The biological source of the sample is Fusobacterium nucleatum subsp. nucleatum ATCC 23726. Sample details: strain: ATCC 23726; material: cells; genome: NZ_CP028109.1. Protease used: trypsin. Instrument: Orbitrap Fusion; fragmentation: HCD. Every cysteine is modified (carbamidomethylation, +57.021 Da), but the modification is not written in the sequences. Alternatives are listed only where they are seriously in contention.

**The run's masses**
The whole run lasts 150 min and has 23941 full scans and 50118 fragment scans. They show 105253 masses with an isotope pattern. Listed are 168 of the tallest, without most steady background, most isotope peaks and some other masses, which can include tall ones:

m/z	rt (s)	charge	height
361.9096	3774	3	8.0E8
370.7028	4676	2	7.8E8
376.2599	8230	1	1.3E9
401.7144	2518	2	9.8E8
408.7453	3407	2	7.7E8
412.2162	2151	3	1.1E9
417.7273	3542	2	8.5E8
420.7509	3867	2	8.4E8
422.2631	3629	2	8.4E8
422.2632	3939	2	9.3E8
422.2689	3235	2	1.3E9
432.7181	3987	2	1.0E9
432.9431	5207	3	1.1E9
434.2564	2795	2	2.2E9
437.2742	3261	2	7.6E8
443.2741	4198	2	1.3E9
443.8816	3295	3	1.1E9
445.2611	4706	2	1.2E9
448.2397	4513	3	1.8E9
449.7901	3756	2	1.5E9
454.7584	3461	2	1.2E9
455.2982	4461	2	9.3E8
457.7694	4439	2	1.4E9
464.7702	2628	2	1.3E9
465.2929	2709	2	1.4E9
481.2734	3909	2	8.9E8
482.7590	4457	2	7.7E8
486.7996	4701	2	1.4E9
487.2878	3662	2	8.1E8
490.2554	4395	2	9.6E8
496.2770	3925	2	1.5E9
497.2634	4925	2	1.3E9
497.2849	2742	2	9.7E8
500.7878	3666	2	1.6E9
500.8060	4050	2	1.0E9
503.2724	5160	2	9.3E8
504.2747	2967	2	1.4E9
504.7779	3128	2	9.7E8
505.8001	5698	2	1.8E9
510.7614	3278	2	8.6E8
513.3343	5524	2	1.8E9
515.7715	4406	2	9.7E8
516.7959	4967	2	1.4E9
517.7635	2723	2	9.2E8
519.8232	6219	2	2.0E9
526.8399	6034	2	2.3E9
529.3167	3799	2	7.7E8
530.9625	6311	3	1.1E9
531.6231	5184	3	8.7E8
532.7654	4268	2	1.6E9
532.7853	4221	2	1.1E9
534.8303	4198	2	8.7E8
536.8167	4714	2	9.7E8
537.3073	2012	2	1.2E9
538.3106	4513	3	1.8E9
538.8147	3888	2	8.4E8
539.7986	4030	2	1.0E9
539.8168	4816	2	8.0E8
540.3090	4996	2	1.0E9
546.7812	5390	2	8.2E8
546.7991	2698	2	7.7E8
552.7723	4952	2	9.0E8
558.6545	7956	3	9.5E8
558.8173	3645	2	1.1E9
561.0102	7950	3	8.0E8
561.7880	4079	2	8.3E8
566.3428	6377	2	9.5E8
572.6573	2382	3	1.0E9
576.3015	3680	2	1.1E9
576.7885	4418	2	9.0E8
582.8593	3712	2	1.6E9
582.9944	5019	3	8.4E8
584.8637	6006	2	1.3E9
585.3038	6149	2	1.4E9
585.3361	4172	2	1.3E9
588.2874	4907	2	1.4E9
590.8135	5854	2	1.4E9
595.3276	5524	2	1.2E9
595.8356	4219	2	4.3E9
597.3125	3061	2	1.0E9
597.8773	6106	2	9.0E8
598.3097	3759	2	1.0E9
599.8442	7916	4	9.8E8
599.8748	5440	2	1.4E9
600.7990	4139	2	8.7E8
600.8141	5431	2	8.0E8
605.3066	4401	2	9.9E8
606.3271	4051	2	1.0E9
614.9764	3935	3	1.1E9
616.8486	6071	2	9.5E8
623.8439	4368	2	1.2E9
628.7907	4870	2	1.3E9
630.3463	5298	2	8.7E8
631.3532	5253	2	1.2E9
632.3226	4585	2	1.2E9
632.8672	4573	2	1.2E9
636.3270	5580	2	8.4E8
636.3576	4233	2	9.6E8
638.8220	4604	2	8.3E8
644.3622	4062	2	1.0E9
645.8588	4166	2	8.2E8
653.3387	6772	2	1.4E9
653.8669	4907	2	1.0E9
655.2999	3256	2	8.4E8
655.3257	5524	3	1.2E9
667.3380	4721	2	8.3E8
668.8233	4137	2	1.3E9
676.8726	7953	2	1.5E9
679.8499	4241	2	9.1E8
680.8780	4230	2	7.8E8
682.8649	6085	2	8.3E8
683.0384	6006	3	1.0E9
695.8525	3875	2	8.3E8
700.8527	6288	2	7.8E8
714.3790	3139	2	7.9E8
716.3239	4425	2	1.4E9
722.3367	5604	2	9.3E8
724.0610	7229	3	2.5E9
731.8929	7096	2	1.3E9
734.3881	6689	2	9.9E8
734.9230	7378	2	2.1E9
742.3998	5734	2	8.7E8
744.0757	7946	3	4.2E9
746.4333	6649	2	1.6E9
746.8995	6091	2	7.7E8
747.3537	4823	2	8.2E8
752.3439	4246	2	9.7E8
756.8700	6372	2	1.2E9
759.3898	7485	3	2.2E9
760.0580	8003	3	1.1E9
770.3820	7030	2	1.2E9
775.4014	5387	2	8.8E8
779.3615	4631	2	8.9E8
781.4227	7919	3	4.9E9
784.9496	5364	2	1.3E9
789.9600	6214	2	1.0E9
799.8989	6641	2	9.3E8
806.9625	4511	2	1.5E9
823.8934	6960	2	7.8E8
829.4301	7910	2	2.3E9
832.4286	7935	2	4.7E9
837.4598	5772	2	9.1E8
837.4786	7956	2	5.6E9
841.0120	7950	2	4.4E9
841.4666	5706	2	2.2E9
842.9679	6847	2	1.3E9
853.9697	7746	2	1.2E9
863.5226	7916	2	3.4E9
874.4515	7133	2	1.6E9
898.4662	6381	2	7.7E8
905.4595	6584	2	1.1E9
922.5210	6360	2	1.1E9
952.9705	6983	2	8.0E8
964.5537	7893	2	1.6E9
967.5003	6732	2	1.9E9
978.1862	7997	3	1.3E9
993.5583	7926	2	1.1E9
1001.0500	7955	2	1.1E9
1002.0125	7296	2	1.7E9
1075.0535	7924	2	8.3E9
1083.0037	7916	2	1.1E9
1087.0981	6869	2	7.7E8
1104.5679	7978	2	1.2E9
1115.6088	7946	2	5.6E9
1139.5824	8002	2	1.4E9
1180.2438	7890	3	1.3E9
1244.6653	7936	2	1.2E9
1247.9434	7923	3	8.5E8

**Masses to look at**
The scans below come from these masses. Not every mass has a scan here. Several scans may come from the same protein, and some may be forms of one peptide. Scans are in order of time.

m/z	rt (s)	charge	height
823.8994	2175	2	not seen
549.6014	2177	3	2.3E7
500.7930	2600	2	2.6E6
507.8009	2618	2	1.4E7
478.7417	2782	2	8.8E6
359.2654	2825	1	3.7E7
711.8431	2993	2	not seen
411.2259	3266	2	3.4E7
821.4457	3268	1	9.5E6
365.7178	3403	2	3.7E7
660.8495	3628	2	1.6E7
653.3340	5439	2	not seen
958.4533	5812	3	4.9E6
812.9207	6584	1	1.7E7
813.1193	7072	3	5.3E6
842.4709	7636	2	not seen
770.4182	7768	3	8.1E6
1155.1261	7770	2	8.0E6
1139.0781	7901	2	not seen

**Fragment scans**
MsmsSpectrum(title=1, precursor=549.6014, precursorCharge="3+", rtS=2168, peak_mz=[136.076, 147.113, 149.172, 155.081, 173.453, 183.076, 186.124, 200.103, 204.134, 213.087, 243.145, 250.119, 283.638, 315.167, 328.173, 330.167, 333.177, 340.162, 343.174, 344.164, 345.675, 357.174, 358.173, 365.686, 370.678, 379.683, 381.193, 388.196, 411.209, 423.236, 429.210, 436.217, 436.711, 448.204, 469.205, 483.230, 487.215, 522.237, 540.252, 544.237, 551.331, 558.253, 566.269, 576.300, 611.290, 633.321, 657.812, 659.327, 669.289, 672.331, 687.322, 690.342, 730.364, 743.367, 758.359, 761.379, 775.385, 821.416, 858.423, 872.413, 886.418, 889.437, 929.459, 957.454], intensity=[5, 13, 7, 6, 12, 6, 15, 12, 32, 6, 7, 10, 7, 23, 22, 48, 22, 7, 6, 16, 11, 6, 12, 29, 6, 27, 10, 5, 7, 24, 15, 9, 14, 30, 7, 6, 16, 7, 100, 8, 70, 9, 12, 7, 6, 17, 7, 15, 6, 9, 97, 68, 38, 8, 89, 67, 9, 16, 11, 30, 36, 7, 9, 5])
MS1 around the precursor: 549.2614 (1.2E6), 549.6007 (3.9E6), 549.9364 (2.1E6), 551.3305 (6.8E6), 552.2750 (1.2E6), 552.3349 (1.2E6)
Peptide: GGGRPDFAQAGGKDEGK, 0.99
Source protein: Alanine--tRNA ligase (alaS, D5RBP3)
Ion assignments: 147.113 -> y1+, 204.134 -> y2+, 333.177 -> y3+, 448.204 -> y4+, 576.300 -> y5+, 633.321 -> y6+, 690.342 -> y7+, 345.675 -> y7++, 761.379 -> y8+, 381.193 -> y8++, 889.437 -> y9+, 328.173 -> b4+, 540.252 -> b6+, 687.322 -> b7+, 344.164 -> b7++, 758.359 -> b8+, 379.683 -> b8++, 886.418 -> b9+, 957.454 -> b10+, 657.812 -> b14++, 186.124 -> y2-H2O+, 315.167 -> y3-H2O+, 672.331 -> y7-H2O+, 743.367 -> y8-H2O+, 872.413 -> y9-NH3+, 436.217 -> y9-H2O++, 436.711 -> y9-NH3++, 522.237 -> b6-H2O+, 370.678 -> b8-H2O++, 659.327 -> a7+, 730.364 -> a8+, 858.423 -> a9+, 929.459 -> a10+, 200.103 -> int. AQ, 213.087 -> int. PD, 243.145 -> int. GGK, 358.173 -> int. GGKD

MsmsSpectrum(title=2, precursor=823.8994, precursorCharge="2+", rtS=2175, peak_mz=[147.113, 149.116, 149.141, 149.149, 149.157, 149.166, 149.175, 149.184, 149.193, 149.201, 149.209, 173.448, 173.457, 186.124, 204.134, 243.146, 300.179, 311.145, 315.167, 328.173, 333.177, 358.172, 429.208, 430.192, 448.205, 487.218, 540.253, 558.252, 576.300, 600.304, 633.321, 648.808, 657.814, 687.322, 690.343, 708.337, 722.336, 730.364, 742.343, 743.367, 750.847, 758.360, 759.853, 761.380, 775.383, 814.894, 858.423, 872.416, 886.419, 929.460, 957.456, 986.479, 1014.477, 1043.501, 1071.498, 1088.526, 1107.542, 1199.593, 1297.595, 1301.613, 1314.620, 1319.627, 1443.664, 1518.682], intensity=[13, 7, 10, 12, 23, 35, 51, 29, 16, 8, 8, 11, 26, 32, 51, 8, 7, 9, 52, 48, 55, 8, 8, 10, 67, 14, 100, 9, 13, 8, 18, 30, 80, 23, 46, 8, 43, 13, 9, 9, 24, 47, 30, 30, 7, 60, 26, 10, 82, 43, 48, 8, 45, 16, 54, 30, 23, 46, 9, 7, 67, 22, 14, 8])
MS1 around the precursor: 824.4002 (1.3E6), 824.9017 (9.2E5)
Same neutral mass as scan 1, at another charge and at about the same time. Shared peaks include scan 1's y1+, y2+, y3+, y4+, y5+, y6+, y7+ and y8+.
Peptide: GGGRPDFAQAGGKDEGK, 0.99
Source protein: Alanine--tRNA ligase (alaS, D5RBP3)
Ion assignments: 147.113 -> y1+, 204.134 -> y2+, 333.177 -> y3+, 448.205 -> y4+, 576.300 -> y5+, 633.321 -> y6+, 690.343 -> y7+, 761.380 -> y8+, 1107.542 -> y11+, 1319.627 -> y13+, 328.173 -> b4+, 540.253 -> b6+, 687.322 -> b7+, 758.360 -> b8+, 886.419 -> b9+, 957.456 -> b10+, 1014.477 -> b11+, 1071.498 -> b12+, 1199.593 -> b13+, 600.304 -> b13++, 1314.620 -> b14+, 657.814 -> b14++, 1443.664 -> b15+, 722.336 -> b15++, 750.847 -> b16++, 186.124 -> y2-H2O+, 315.167 -> y3-H2O+, 430.192 -> y4-H2O+, 743.367 -> y8-H2O+, 872.416 -> y9-NH3+, 1301.613 -> y13-H2O+, 311.145 -> b4-NH3+, 1297.595 -> b14-NH3+, 648.808 -> b14-H2O++, 300.179 -> a4+, 730.364 -> a8+, 858.423 -> a9+, 929.460 -> a10+, 986.479 -> a11+, 1043.501 -> a12+, 814.894 -> parent-H2O++, 243.146 -> int. GGK, 358.172 -> int. GGKD

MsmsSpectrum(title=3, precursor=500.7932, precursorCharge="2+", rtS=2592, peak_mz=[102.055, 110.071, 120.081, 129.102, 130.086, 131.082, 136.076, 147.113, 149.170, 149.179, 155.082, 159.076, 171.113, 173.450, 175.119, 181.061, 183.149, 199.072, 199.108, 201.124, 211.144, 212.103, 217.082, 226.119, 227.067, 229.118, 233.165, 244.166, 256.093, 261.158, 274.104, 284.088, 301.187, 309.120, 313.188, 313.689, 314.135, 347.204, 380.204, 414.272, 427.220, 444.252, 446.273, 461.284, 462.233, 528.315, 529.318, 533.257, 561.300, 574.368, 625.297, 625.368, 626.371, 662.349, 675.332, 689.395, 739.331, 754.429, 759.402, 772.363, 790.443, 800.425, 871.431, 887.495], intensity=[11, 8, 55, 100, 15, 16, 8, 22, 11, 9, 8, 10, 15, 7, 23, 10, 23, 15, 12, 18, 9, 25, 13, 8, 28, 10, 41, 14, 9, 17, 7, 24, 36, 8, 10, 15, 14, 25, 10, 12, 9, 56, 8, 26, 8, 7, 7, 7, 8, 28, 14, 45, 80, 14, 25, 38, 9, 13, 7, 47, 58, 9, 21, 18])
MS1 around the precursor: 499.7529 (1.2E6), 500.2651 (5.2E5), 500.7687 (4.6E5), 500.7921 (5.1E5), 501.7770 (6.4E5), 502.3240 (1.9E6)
Peptide: LPTDIASRK, 0.99
Source protein: Uracil phosphoribosyltransferase (upp, Q8RG35)
Ion assignments: 147.113 -> y1+, 461.284 -> y4+, 574.368 -> y5+, 689.395 -> y6+, 790.443 -> y7+, 887.495 -> y8+, 444.252 -> y8++, 211.144 -> b2+, 427.220 -> b4+, 129.102 -> y1-H2O+, 130.086 -> y1-NH3+, 183.149 -> a2+, 314.135 -> int. PTD
Probably co-isolated: EDGAPNIGPK [z=2] - 244.166 -> y2+, 301.187 -> y3+, 414.272 -> y4+, 528.315 -> y5+, 625.368 -> y6+

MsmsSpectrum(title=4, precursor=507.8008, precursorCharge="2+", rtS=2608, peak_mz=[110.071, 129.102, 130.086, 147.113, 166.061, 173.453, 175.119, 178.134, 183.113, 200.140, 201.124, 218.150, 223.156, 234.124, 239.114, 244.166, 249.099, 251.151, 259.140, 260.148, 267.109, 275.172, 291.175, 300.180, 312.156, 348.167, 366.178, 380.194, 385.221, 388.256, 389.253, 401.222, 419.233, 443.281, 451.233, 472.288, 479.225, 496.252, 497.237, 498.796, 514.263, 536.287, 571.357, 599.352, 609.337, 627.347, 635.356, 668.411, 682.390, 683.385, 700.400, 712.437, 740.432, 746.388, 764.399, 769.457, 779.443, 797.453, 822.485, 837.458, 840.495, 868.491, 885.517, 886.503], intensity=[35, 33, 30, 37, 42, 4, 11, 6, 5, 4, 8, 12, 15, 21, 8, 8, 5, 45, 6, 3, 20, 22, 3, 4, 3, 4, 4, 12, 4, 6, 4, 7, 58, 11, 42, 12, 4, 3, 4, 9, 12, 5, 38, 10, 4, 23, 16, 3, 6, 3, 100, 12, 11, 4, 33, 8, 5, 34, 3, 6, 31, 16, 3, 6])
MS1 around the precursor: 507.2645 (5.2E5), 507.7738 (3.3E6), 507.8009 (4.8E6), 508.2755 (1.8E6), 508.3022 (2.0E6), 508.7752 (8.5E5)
Peptide: EVREIIGAK, 0.99
Source protein: Alanine--tRNA ligase (alaS, D5RBP3)
Ion assignments: 147.113 -> y1+, 218.150 -> y2+, 275.172 -> y3+, 388.256 -> y4+, 443.281 -> y8++, 385.221 -> b3+, 514.263 -> b4+, 627.347 -> b5+, 740.432 -> b6+, 797.453 -> b7+, 868.491 -> b8+, 129.102 -> y1-H2O+, 130.086 -> y1-NH3+, 200.140 -> y2-H2O+, 769.457 -> y7-NH3+, 496.252 -> b4-H2O+, 497.237 -> b4-NH3+, 609.337 -> b5-H2O+, 779.443 -> b7-H2O+, 201.124 -> a2+, 599.352 -> a5+, 712.437 -> a6+, 840.495 -> a8+, 498.796 -> parent-H2O++
Probably co-isolated: IHEVM(+15.99)ITR [z=2] - 175.119 -> y1+, 251.151 -> b2+, 380.194 -> b3+, 389.253 -> y3+, 536.287 -> y4+, 635.356 -> y5+, 764.399 -> y6+

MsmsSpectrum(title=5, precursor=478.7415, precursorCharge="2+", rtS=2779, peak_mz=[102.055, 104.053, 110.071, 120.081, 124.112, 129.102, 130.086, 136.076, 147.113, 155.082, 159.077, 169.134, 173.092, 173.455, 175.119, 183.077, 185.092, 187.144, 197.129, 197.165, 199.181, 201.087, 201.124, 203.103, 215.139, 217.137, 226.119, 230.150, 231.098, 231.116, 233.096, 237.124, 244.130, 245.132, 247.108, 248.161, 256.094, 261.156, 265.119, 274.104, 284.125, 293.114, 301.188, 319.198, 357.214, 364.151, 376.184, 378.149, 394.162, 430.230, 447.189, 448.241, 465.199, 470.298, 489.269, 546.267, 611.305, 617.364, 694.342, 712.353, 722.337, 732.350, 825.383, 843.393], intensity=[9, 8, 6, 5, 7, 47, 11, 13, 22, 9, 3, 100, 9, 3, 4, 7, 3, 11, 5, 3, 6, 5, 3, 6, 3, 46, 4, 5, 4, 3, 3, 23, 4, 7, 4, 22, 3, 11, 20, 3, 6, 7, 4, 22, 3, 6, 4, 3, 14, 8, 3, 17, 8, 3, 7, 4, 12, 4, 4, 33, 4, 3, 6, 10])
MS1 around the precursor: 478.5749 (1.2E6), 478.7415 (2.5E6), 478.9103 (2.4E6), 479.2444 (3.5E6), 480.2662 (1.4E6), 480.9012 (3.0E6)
Peptide: LMTYEATK, 0.99
Source protein: Uracil phosphoribosyltransferase (upp, Q8RG35)
Ion assignments: 147.113 -> y1+, 248.161 -> y2+, 319.198 -> y3+, 448.241 -> y4+, 611.305 -> y5+, 712.353 -> y6+, 843.393 -> y7+, 245.132 -> b2+, 129.102 -> y1-H2O+, 130.086 -> y1-NH3+, 230.150 -> y2-H2O+, 301.188 -> y3-H2O+, 430.230 -> y4-H2O+, 694.342 -> y6-H2O+, 825.383 -> y7-H2O+, 217.137 -> a2+, 364.151 -> int. YEA, 394.162 -> int. TYE, 465.199 -> int. TYEA, 102.055 -> imm. E, 104.053 -> imm. M, 136.076 -> imm. Y

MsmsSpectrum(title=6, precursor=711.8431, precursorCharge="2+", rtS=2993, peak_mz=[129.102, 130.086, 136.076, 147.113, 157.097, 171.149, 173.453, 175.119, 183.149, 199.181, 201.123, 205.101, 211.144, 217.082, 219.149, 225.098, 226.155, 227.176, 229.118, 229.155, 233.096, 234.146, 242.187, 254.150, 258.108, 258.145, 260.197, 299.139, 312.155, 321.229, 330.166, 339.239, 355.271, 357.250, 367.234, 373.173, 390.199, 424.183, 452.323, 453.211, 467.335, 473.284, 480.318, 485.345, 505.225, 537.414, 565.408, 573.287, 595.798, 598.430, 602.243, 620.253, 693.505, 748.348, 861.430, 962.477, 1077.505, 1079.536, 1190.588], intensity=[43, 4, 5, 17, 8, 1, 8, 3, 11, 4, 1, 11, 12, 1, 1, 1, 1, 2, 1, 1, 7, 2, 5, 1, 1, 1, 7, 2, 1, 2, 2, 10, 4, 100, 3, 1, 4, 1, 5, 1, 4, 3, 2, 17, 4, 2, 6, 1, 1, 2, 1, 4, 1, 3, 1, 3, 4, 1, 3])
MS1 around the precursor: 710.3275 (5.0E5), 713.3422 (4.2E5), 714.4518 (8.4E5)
Peptide: TMIDTIKDN(+0.98)NEK, 0.98
Source protein: Alanine--tRNA ligase (alaS, D5RBP3)
Ion assignments: 147.113 -> y1+, 390.199 -> y3+, 505.225 -> y4+, 620.253 -> y5+, 748.348 -> y6+, 861.430 -> y7+, 962.477 -> y8+, 1077.505 -> y9+, 1190.588 -> y10+, 595.798 -> y10++, 233.096 -> b2+, 129.102 -> y1-H2O+, 130.086 -> y1-NH3+, 258.145 -> y2-H2O+, 373.173 -> y3-NH3+, 602.243 -> y5-H2O+, 205.101 -> a2+

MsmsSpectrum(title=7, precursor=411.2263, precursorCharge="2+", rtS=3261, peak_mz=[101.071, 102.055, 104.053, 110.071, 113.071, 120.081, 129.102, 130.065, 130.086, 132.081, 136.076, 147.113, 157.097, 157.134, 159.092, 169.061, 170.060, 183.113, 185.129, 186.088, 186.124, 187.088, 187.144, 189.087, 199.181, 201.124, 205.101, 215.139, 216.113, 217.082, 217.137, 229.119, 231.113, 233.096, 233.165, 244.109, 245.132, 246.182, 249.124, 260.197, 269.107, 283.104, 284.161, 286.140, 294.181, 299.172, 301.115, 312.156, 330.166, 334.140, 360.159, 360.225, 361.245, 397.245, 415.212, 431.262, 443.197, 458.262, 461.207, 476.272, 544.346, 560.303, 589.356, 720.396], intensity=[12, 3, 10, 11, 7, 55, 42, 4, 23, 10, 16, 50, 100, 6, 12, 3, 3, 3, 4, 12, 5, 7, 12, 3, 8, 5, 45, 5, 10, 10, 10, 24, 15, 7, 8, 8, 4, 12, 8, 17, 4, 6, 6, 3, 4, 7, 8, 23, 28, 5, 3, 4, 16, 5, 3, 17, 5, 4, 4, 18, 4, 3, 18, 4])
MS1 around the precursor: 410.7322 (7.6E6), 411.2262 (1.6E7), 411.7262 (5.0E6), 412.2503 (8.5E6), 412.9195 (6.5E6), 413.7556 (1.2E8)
Compared with scan 6, the neutral mass is about 601.23 Da lighter. Recurring here: scan 6's b2+ and y1+. Moved by the same mass: scan 6's y7+ to 260.197 (y2+ here), y8+ to 361.245 (y3+ here), y9+ to 476.272 (y4+ here), y10+ to 589.356 (y5+ here).
Peptide: TMIDTIK, 0.99
Source protein: Alanine--tRNA ligase (alaS, D5RBP3)
Ion assignments: 147.113 -> y1+, 260.197 -> y2+, 361.245 -> y3+, 476.272 -> y4+, 589.356 -> y5+, 720.396 -> y6+, 233.096 -> b2+, 461.207 -> b4+, 129.102 -> y1-H2O+, 130.086 -> y1-NH3+, 458.262 -> y4-H2O+, 443.197 -> b4-H2O+, 205.101 -> a2+, 312.156 -> int. IDT-H2O, 330.166 -> int. IDT, 360.159 -> int. MID, 104.053 -> imm. M

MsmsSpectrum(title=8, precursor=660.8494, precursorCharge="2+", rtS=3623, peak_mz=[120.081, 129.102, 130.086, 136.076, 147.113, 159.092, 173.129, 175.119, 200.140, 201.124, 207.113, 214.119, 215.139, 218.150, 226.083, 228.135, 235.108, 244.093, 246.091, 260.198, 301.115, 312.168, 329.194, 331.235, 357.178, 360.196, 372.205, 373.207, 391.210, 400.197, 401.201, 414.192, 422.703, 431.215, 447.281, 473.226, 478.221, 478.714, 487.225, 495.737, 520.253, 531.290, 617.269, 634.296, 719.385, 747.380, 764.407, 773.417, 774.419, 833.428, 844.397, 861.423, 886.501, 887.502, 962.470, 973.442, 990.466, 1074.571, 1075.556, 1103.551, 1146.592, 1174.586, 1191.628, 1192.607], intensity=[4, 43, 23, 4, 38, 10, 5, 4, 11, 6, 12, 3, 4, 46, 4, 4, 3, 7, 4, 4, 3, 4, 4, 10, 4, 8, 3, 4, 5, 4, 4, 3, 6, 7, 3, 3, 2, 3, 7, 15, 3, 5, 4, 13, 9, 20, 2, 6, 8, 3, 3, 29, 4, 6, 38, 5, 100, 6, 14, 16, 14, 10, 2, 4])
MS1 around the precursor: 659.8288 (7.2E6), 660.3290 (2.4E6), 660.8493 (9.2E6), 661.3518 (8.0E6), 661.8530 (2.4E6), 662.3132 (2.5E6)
Peptide: SFRENLNEIAK, 0.99
Source protein: Uracil phosphoribosyltransferase (upp, Q8RG35)
Ion assignments: 147.113 -> y1+, 218.150 -> y2+, 331.235 -> y3+, 235.108 -> b2+, 391.210 -> b3+, 520.253 -> b4+, 634.296 -> b5+, 747.380 -> b6+, 861.423 -> b7+, 431.215 -> b7++, 990.466 -> b8+, 495.737 -> b8++, 1103.551 -> b9+, 1174.586 -> b10+, 129.102 -> y1-H2O+, 130.086 -> y1-NH3+, 200.140 -> y2-H2O+, 201.124 -> y2-NH3+, 617.269 -> b5-NH3+, 844.397 -> b7-NH3+, 422.703 -> b7-NH3++, 973.442 -> b8-NH3+, 487.225 -> b8-NH3++, 207.113 -> a2+, 719.385 -> a6+, 833.428 -> a7+, 962.470 -> a8+, 1075.556 -> a9+, 1146.592 -> a10+, 226.083 -> int. EN-H2O, 228.135 -> int. NL, 244.093 -> int. EN, 357.178 -> int. ENL, 400.197 -> int. REN, 120.081 -> imm. F
Probably co-isolated: MNGELIETTPGR [z=2] - 175.119 -> y1+, 246.091 -> b2+, 329.194 -> y3+, 531.290 -> y5+, 773.417 -> y7+, 886.501 -> y8+

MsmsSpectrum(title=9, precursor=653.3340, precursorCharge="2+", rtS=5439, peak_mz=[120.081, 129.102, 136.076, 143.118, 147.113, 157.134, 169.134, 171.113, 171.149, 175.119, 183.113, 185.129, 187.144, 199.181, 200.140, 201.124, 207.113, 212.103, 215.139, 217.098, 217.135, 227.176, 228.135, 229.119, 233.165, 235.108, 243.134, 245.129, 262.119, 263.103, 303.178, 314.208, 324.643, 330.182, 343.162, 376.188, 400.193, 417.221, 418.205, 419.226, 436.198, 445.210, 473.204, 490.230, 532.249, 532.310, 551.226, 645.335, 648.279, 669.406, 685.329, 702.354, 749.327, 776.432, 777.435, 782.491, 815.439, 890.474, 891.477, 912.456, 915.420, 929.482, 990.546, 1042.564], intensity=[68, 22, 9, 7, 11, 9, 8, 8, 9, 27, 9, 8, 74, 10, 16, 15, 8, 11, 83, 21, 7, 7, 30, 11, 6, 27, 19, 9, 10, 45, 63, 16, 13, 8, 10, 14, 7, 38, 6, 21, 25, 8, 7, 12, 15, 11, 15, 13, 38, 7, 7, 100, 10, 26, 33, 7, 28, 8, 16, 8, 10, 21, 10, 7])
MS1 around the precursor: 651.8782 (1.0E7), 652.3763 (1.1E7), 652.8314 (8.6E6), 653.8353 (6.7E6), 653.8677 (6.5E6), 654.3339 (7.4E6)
Peptide: none found
Seems to contain ions of: TLVVNPFIGGSAK [z=2] - 147.113 -> y1+, 215.139 -> b2+, 314.208 -> b3+, 419.226 -> y5+, 532.310 -> y6+, 776.432 -> y8+, 890.474 -> y9+

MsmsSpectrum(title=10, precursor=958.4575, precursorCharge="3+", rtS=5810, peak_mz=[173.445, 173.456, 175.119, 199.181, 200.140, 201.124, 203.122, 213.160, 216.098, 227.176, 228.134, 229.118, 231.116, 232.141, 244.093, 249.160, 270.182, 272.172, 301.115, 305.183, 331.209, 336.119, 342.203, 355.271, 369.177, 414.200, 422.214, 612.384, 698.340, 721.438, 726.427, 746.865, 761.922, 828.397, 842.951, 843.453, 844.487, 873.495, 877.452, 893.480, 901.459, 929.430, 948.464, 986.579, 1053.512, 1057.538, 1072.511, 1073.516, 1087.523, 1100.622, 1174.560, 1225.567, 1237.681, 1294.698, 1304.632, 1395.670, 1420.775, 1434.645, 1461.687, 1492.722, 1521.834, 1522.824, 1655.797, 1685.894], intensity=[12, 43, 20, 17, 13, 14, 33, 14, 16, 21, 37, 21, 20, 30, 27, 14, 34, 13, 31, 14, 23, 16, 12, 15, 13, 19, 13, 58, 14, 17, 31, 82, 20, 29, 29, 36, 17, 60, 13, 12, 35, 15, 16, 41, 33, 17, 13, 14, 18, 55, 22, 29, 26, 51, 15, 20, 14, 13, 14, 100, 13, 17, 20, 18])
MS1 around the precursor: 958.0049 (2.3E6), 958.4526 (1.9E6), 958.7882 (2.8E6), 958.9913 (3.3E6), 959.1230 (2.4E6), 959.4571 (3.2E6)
Peptide: IDQGLNENGYIYPGLGDCGDRIFGTK with an M+1 precursor, 0.65 or IDQGLNEN(+0.98)GYIYPGLGDCGDRIFGTK, 0.20
Source protein: Uracil phosphoribosyltransferase (upp, Q8RG35)
Ion assignments, assuming the first: 305.183 -> y3+, 721.438 -> y6+, 893.480 -> y8+, 1053.512 -> y9+, 1225.567 -> y11+, 1395.670 -> y13+, 698.340 -> y13++, 1492.722 -> y14+, 746.865 -> y14++, 1655.797 -> y15+, 828.397 -> y15++, 229.118 -> b2+, 414.200 -> b4+, 201.124 -> a2+, 228.134 -> int. GLG, 301.115 -> int. DQG

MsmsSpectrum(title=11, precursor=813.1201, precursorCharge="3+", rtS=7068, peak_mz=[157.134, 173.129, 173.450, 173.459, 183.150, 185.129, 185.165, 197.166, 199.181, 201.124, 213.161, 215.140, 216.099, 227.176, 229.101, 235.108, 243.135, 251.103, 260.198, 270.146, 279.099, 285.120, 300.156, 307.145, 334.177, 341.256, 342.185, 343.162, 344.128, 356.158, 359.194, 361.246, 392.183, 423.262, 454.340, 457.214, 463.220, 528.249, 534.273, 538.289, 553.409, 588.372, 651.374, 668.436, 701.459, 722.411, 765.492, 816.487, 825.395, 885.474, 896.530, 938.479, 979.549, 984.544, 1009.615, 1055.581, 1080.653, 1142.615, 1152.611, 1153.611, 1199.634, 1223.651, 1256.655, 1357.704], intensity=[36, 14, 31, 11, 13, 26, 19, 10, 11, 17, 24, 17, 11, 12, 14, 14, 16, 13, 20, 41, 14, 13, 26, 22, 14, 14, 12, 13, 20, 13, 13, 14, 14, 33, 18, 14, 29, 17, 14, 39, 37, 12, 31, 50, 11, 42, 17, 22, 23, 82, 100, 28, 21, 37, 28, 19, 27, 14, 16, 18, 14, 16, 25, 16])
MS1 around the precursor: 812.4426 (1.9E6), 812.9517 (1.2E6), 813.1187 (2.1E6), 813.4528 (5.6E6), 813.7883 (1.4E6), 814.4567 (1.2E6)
Peptide: KVILVDPMLATGGSAVYAIDYLK, 0.99
Source protein: Uracil phosphoribosyltransferase (upp, Q8RG35)
Ion assignments: 260.198 -> y2+, 423.262 -> y3+, 538.289 -> y4+, 651.374 -> y5+, 722.411 -> y6+, 885.474 -> y7+, 984.544 -> y8+, 1055.581 -> y9+, 1142.615 -> y10+, 1199.634 -> y11+, 1256.655 -> y12+, 1357.704 -> y13+, 341.256 -> b3+, 454.340 -> b4+, 553.409 -> b5+, 668.436 -> b6+, 765.492 -> b7+, 896.530 -> b8+, 1009.615 -> b9+, 1080.653 -> b10+, 157.134 -> int. LA-CO, 185.129 -> int. LA, 185.165 -> int. VI-CO, 199.181 -> int. IL-CO, 213.161 -> int. VI, 216.099 -> int. TGG, 227.176 -> int. IL, 229.101 -> int. PM, 235.108 -> int. YA, 251.103 -> int. DY-CO, 279.099 -> int. DY, 300.156 -> int. AID, 334.177 -> int. AVY, 342.185 -> int. PML, 344.128 -> int. DPM, 392.183 -> int. IDY, 457.214 -> int. DPML, 463.220 -> int. YAID
Probably co-isolated: ISSLATIIYQNICK [z=2] - 201.124 -> b2+, 307.145 -> y2+, 534.273 -> y4+, 825.395 -> y6+, 938.479 -> y7+, 1152.611 -> y9+, 1223.651 -> y10+

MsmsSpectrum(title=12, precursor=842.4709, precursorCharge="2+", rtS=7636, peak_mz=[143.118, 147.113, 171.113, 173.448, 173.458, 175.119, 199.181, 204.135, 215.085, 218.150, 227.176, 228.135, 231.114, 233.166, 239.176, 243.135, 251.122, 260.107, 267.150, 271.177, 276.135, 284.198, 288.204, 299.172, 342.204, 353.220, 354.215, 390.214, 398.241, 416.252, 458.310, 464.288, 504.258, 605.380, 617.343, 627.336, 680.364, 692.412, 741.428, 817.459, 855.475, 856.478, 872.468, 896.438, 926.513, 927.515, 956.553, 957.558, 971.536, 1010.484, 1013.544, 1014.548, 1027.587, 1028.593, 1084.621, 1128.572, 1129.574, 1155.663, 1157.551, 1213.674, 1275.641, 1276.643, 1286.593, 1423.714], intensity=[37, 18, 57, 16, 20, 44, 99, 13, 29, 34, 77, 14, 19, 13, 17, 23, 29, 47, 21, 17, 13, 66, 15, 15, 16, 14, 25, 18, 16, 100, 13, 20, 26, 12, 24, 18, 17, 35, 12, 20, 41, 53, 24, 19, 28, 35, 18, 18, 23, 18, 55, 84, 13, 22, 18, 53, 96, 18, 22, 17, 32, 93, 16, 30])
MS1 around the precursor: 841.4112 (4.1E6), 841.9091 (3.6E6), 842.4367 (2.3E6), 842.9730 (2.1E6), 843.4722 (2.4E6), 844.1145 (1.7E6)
Peptide: AGLGMVDGILDLIPTAK, 0.90
Source protein: Uracil phosphoribosyltransferase (upp, Q8RG35)
Ion assignments: 147.113 -> y1+, 218.150 -> y2+, 416.252 -> y4+, 1155.663 -> y11+, 299.172 -> b4+, 398.241 -> y4-H2O+, 271.177 -> a4+
Probably co-isolated: GAMFFDSAYSFGIIR [z=2] - 175.119 -> y1+, 260.107 -> b3+, 288.204 -> y2+, 458.310 -> y4+, 605.380 -> y5+, 692.412 -> y6+, 855.475 -> y7+, 926.513 -> y8+, 1013.544 -> y9+, 1128.572 -> y10+, 1275.641 -> y11+

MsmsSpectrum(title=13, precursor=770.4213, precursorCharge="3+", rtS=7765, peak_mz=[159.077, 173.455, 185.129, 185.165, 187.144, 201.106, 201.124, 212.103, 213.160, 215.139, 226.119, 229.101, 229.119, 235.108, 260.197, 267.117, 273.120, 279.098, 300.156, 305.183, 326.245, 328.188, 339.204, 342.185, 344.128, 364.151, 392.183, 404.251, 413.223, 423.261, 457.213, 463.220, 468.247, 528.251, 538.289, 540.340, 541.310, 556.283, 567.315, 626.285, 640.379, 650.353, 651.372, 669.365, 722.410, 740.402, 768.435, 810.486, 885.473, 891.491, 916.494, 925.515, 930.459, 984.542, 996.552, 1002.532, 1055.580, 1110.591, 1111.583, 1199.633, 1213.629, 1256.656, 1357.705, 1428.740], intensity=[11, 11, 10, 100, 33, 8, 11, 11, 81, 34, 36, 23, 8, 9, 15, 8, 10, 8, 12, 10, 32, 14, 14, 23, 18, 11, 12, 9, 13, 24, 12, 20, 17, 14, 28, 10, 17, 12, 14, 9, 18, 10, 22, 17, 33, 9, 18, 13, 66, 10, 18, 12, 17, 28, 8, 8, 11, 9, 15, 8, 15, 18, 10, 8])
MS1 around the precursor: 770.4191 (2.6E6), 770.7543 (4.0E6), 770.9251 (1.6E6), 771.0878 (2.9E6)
Relative to scan 11, the neutral mass is about 128.10 Da lighter. Shared peaks include that scan's y5+, y6+, y7+, y8+, y9+, y11+, y12+ and y13+. Moved by the same mass: that scan's b3+ to 213.160 (b2+ here), b4+ to 326.245 (b3+ here), b6+ to 540.340 (b5+ here), b8+ to 768.435 (b7+ here).
Peptide: VILVDPMLATGGSAVYAIDYLK, 0.99
Source protein: Uracil phosphoribosyltransferase (upp, Q8RG35)
Ion assignments: 260.197 -> y2+, 423.261 -> y3+, 538.289 -> y4+, 651.372 -> y5+, 722.410 -> y6+, 885.473 -> y7+, 984.542 -> y8+, 1055.580 -> y9+, 1199.633 -> y11+, 1256.656 -> y12+, 1357.705 -> y13+, 1428.740 -> y14+, 213.160 -> b2+, 326.245 -> b3+, 540.340 -> b5+, 768.435 -> b7+, 185.165 -> a2+, 159.077 -> int. TG, 185.129 -> int. LA, 201.106 -> int. PM-CO, 201.124 -> int. ID-CO, 229.101 -> int. PM, 229.119 -> int. ID, 235.108 -> int. YA, 273.120 -> int. GGSA, 279.098 -> int. DY, 300.156 -> int. AID, 328.188 -> int. LVD, 342.185 -> int. PML, 344.128 -> int. DPM, 392.183 -> int. IDY, 413.223 -> int. PMLA, 457.213 -> int. DPML, 463.220 -> int. YAID

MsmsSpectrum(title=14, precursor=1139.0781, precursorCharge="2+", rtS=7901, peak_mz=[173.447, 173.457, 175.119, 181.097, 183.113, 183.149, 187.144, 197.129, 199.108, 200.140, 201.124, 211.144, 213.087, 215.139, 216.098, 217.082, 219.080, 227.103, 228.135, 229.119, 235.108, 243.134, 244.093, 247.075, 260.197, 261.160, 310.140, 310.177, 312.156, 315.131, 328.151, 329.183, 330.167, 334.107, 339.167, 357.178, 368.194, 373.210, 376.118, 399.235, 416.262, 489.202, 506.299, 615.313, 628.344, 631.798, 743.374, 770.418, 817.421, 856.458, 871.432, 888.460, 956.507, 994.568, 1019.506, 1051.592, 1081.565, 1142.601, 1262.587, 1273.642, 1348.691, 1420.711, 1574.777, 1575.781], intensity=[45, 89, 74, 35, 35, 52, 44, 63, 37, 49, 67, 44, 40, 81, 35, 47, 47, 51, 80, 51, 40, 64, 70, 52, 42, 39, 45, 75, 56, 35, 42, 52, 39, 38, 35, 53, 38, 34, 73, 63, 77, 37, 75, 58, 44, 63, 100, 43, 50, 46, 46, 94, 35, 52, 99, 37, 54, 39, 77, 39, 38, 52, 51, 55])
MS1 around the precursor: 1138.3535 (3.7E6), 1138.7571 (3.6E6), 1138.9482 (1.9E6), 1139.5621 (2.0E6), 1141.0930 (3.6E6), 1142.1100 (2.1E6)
Peptide: EQGVTDIIFMCLVAAPDGIAR with an M+1 precursor, 0.90
Source protein: Uracil phosphoribosyltransferase (upp, Q8RG35)
Ion assignments: 175.119 -> y1+, 416.262 -> y4+, 628.344 -> y6+, 770.418 -> y8+, 1142.601 -> y11+, 1273.642 -> y12+, 1420.711 -> y13+, 315.131 -> b3+, 399.235 -> y4-NH3+

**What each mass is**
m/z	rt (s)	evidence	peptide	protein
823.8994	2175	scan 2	GGGRPDFAQAGGKDEGK	alaS
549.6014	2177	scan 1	GGGRPDFAQAGGKDEGK	alaS
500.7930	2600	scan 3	LPTDIASRK	upp
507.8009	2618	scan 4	EVREIIGAK	alaS
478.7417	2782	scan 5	LMTYEATK	upp
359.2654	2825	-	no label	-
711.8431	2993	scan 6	TMIDTIKDN(+0.98)NEK	alaS
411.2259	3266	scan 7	TMIDTIK	alaS
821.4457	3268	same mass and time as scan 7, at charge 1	TMIDTIK	alaS
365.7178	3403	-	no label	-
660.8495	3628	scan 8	SFRENLNEIAK	upp
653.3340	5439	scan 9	no label	-
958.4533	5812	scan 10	IDQGLNENGYIYPGLGDCGDRIFGTK with an M+1 precursor (uncertain)	upp
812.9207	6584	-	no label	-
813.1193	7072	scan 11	KVILVDPMLATGGSAVYAIDYLK	upp
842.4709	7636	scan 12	AGLGMVDGILDLIPTAK	upp
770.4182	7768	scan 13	VILVDPMLATGGSAVYAIDYLK	upp
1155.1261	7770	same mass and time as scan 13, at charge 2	VILVDPMLATGGSAVYAIDYLK	upp
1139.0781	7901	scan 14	EQGVTDIIFMCLVAAPDGIAR with an M+1 precursor	upp

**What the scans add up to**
- Scans 1, 2, 4, 6 and 7: 4 peptides of Alanine--tRNA ligase (alaS, D5RBP3). These scans cover residues 780-791, 834-850 and 857-865 of its 867 residues.
- Scans 3, 5, 8, 10, 11, 12, 13 and 14: 8 peptides of Uracil phosphoribosyltransferase (upp, Q8RG35). These scans cover residues 27-45, 78-94, 116-167 and 182-207 of its 207 residues.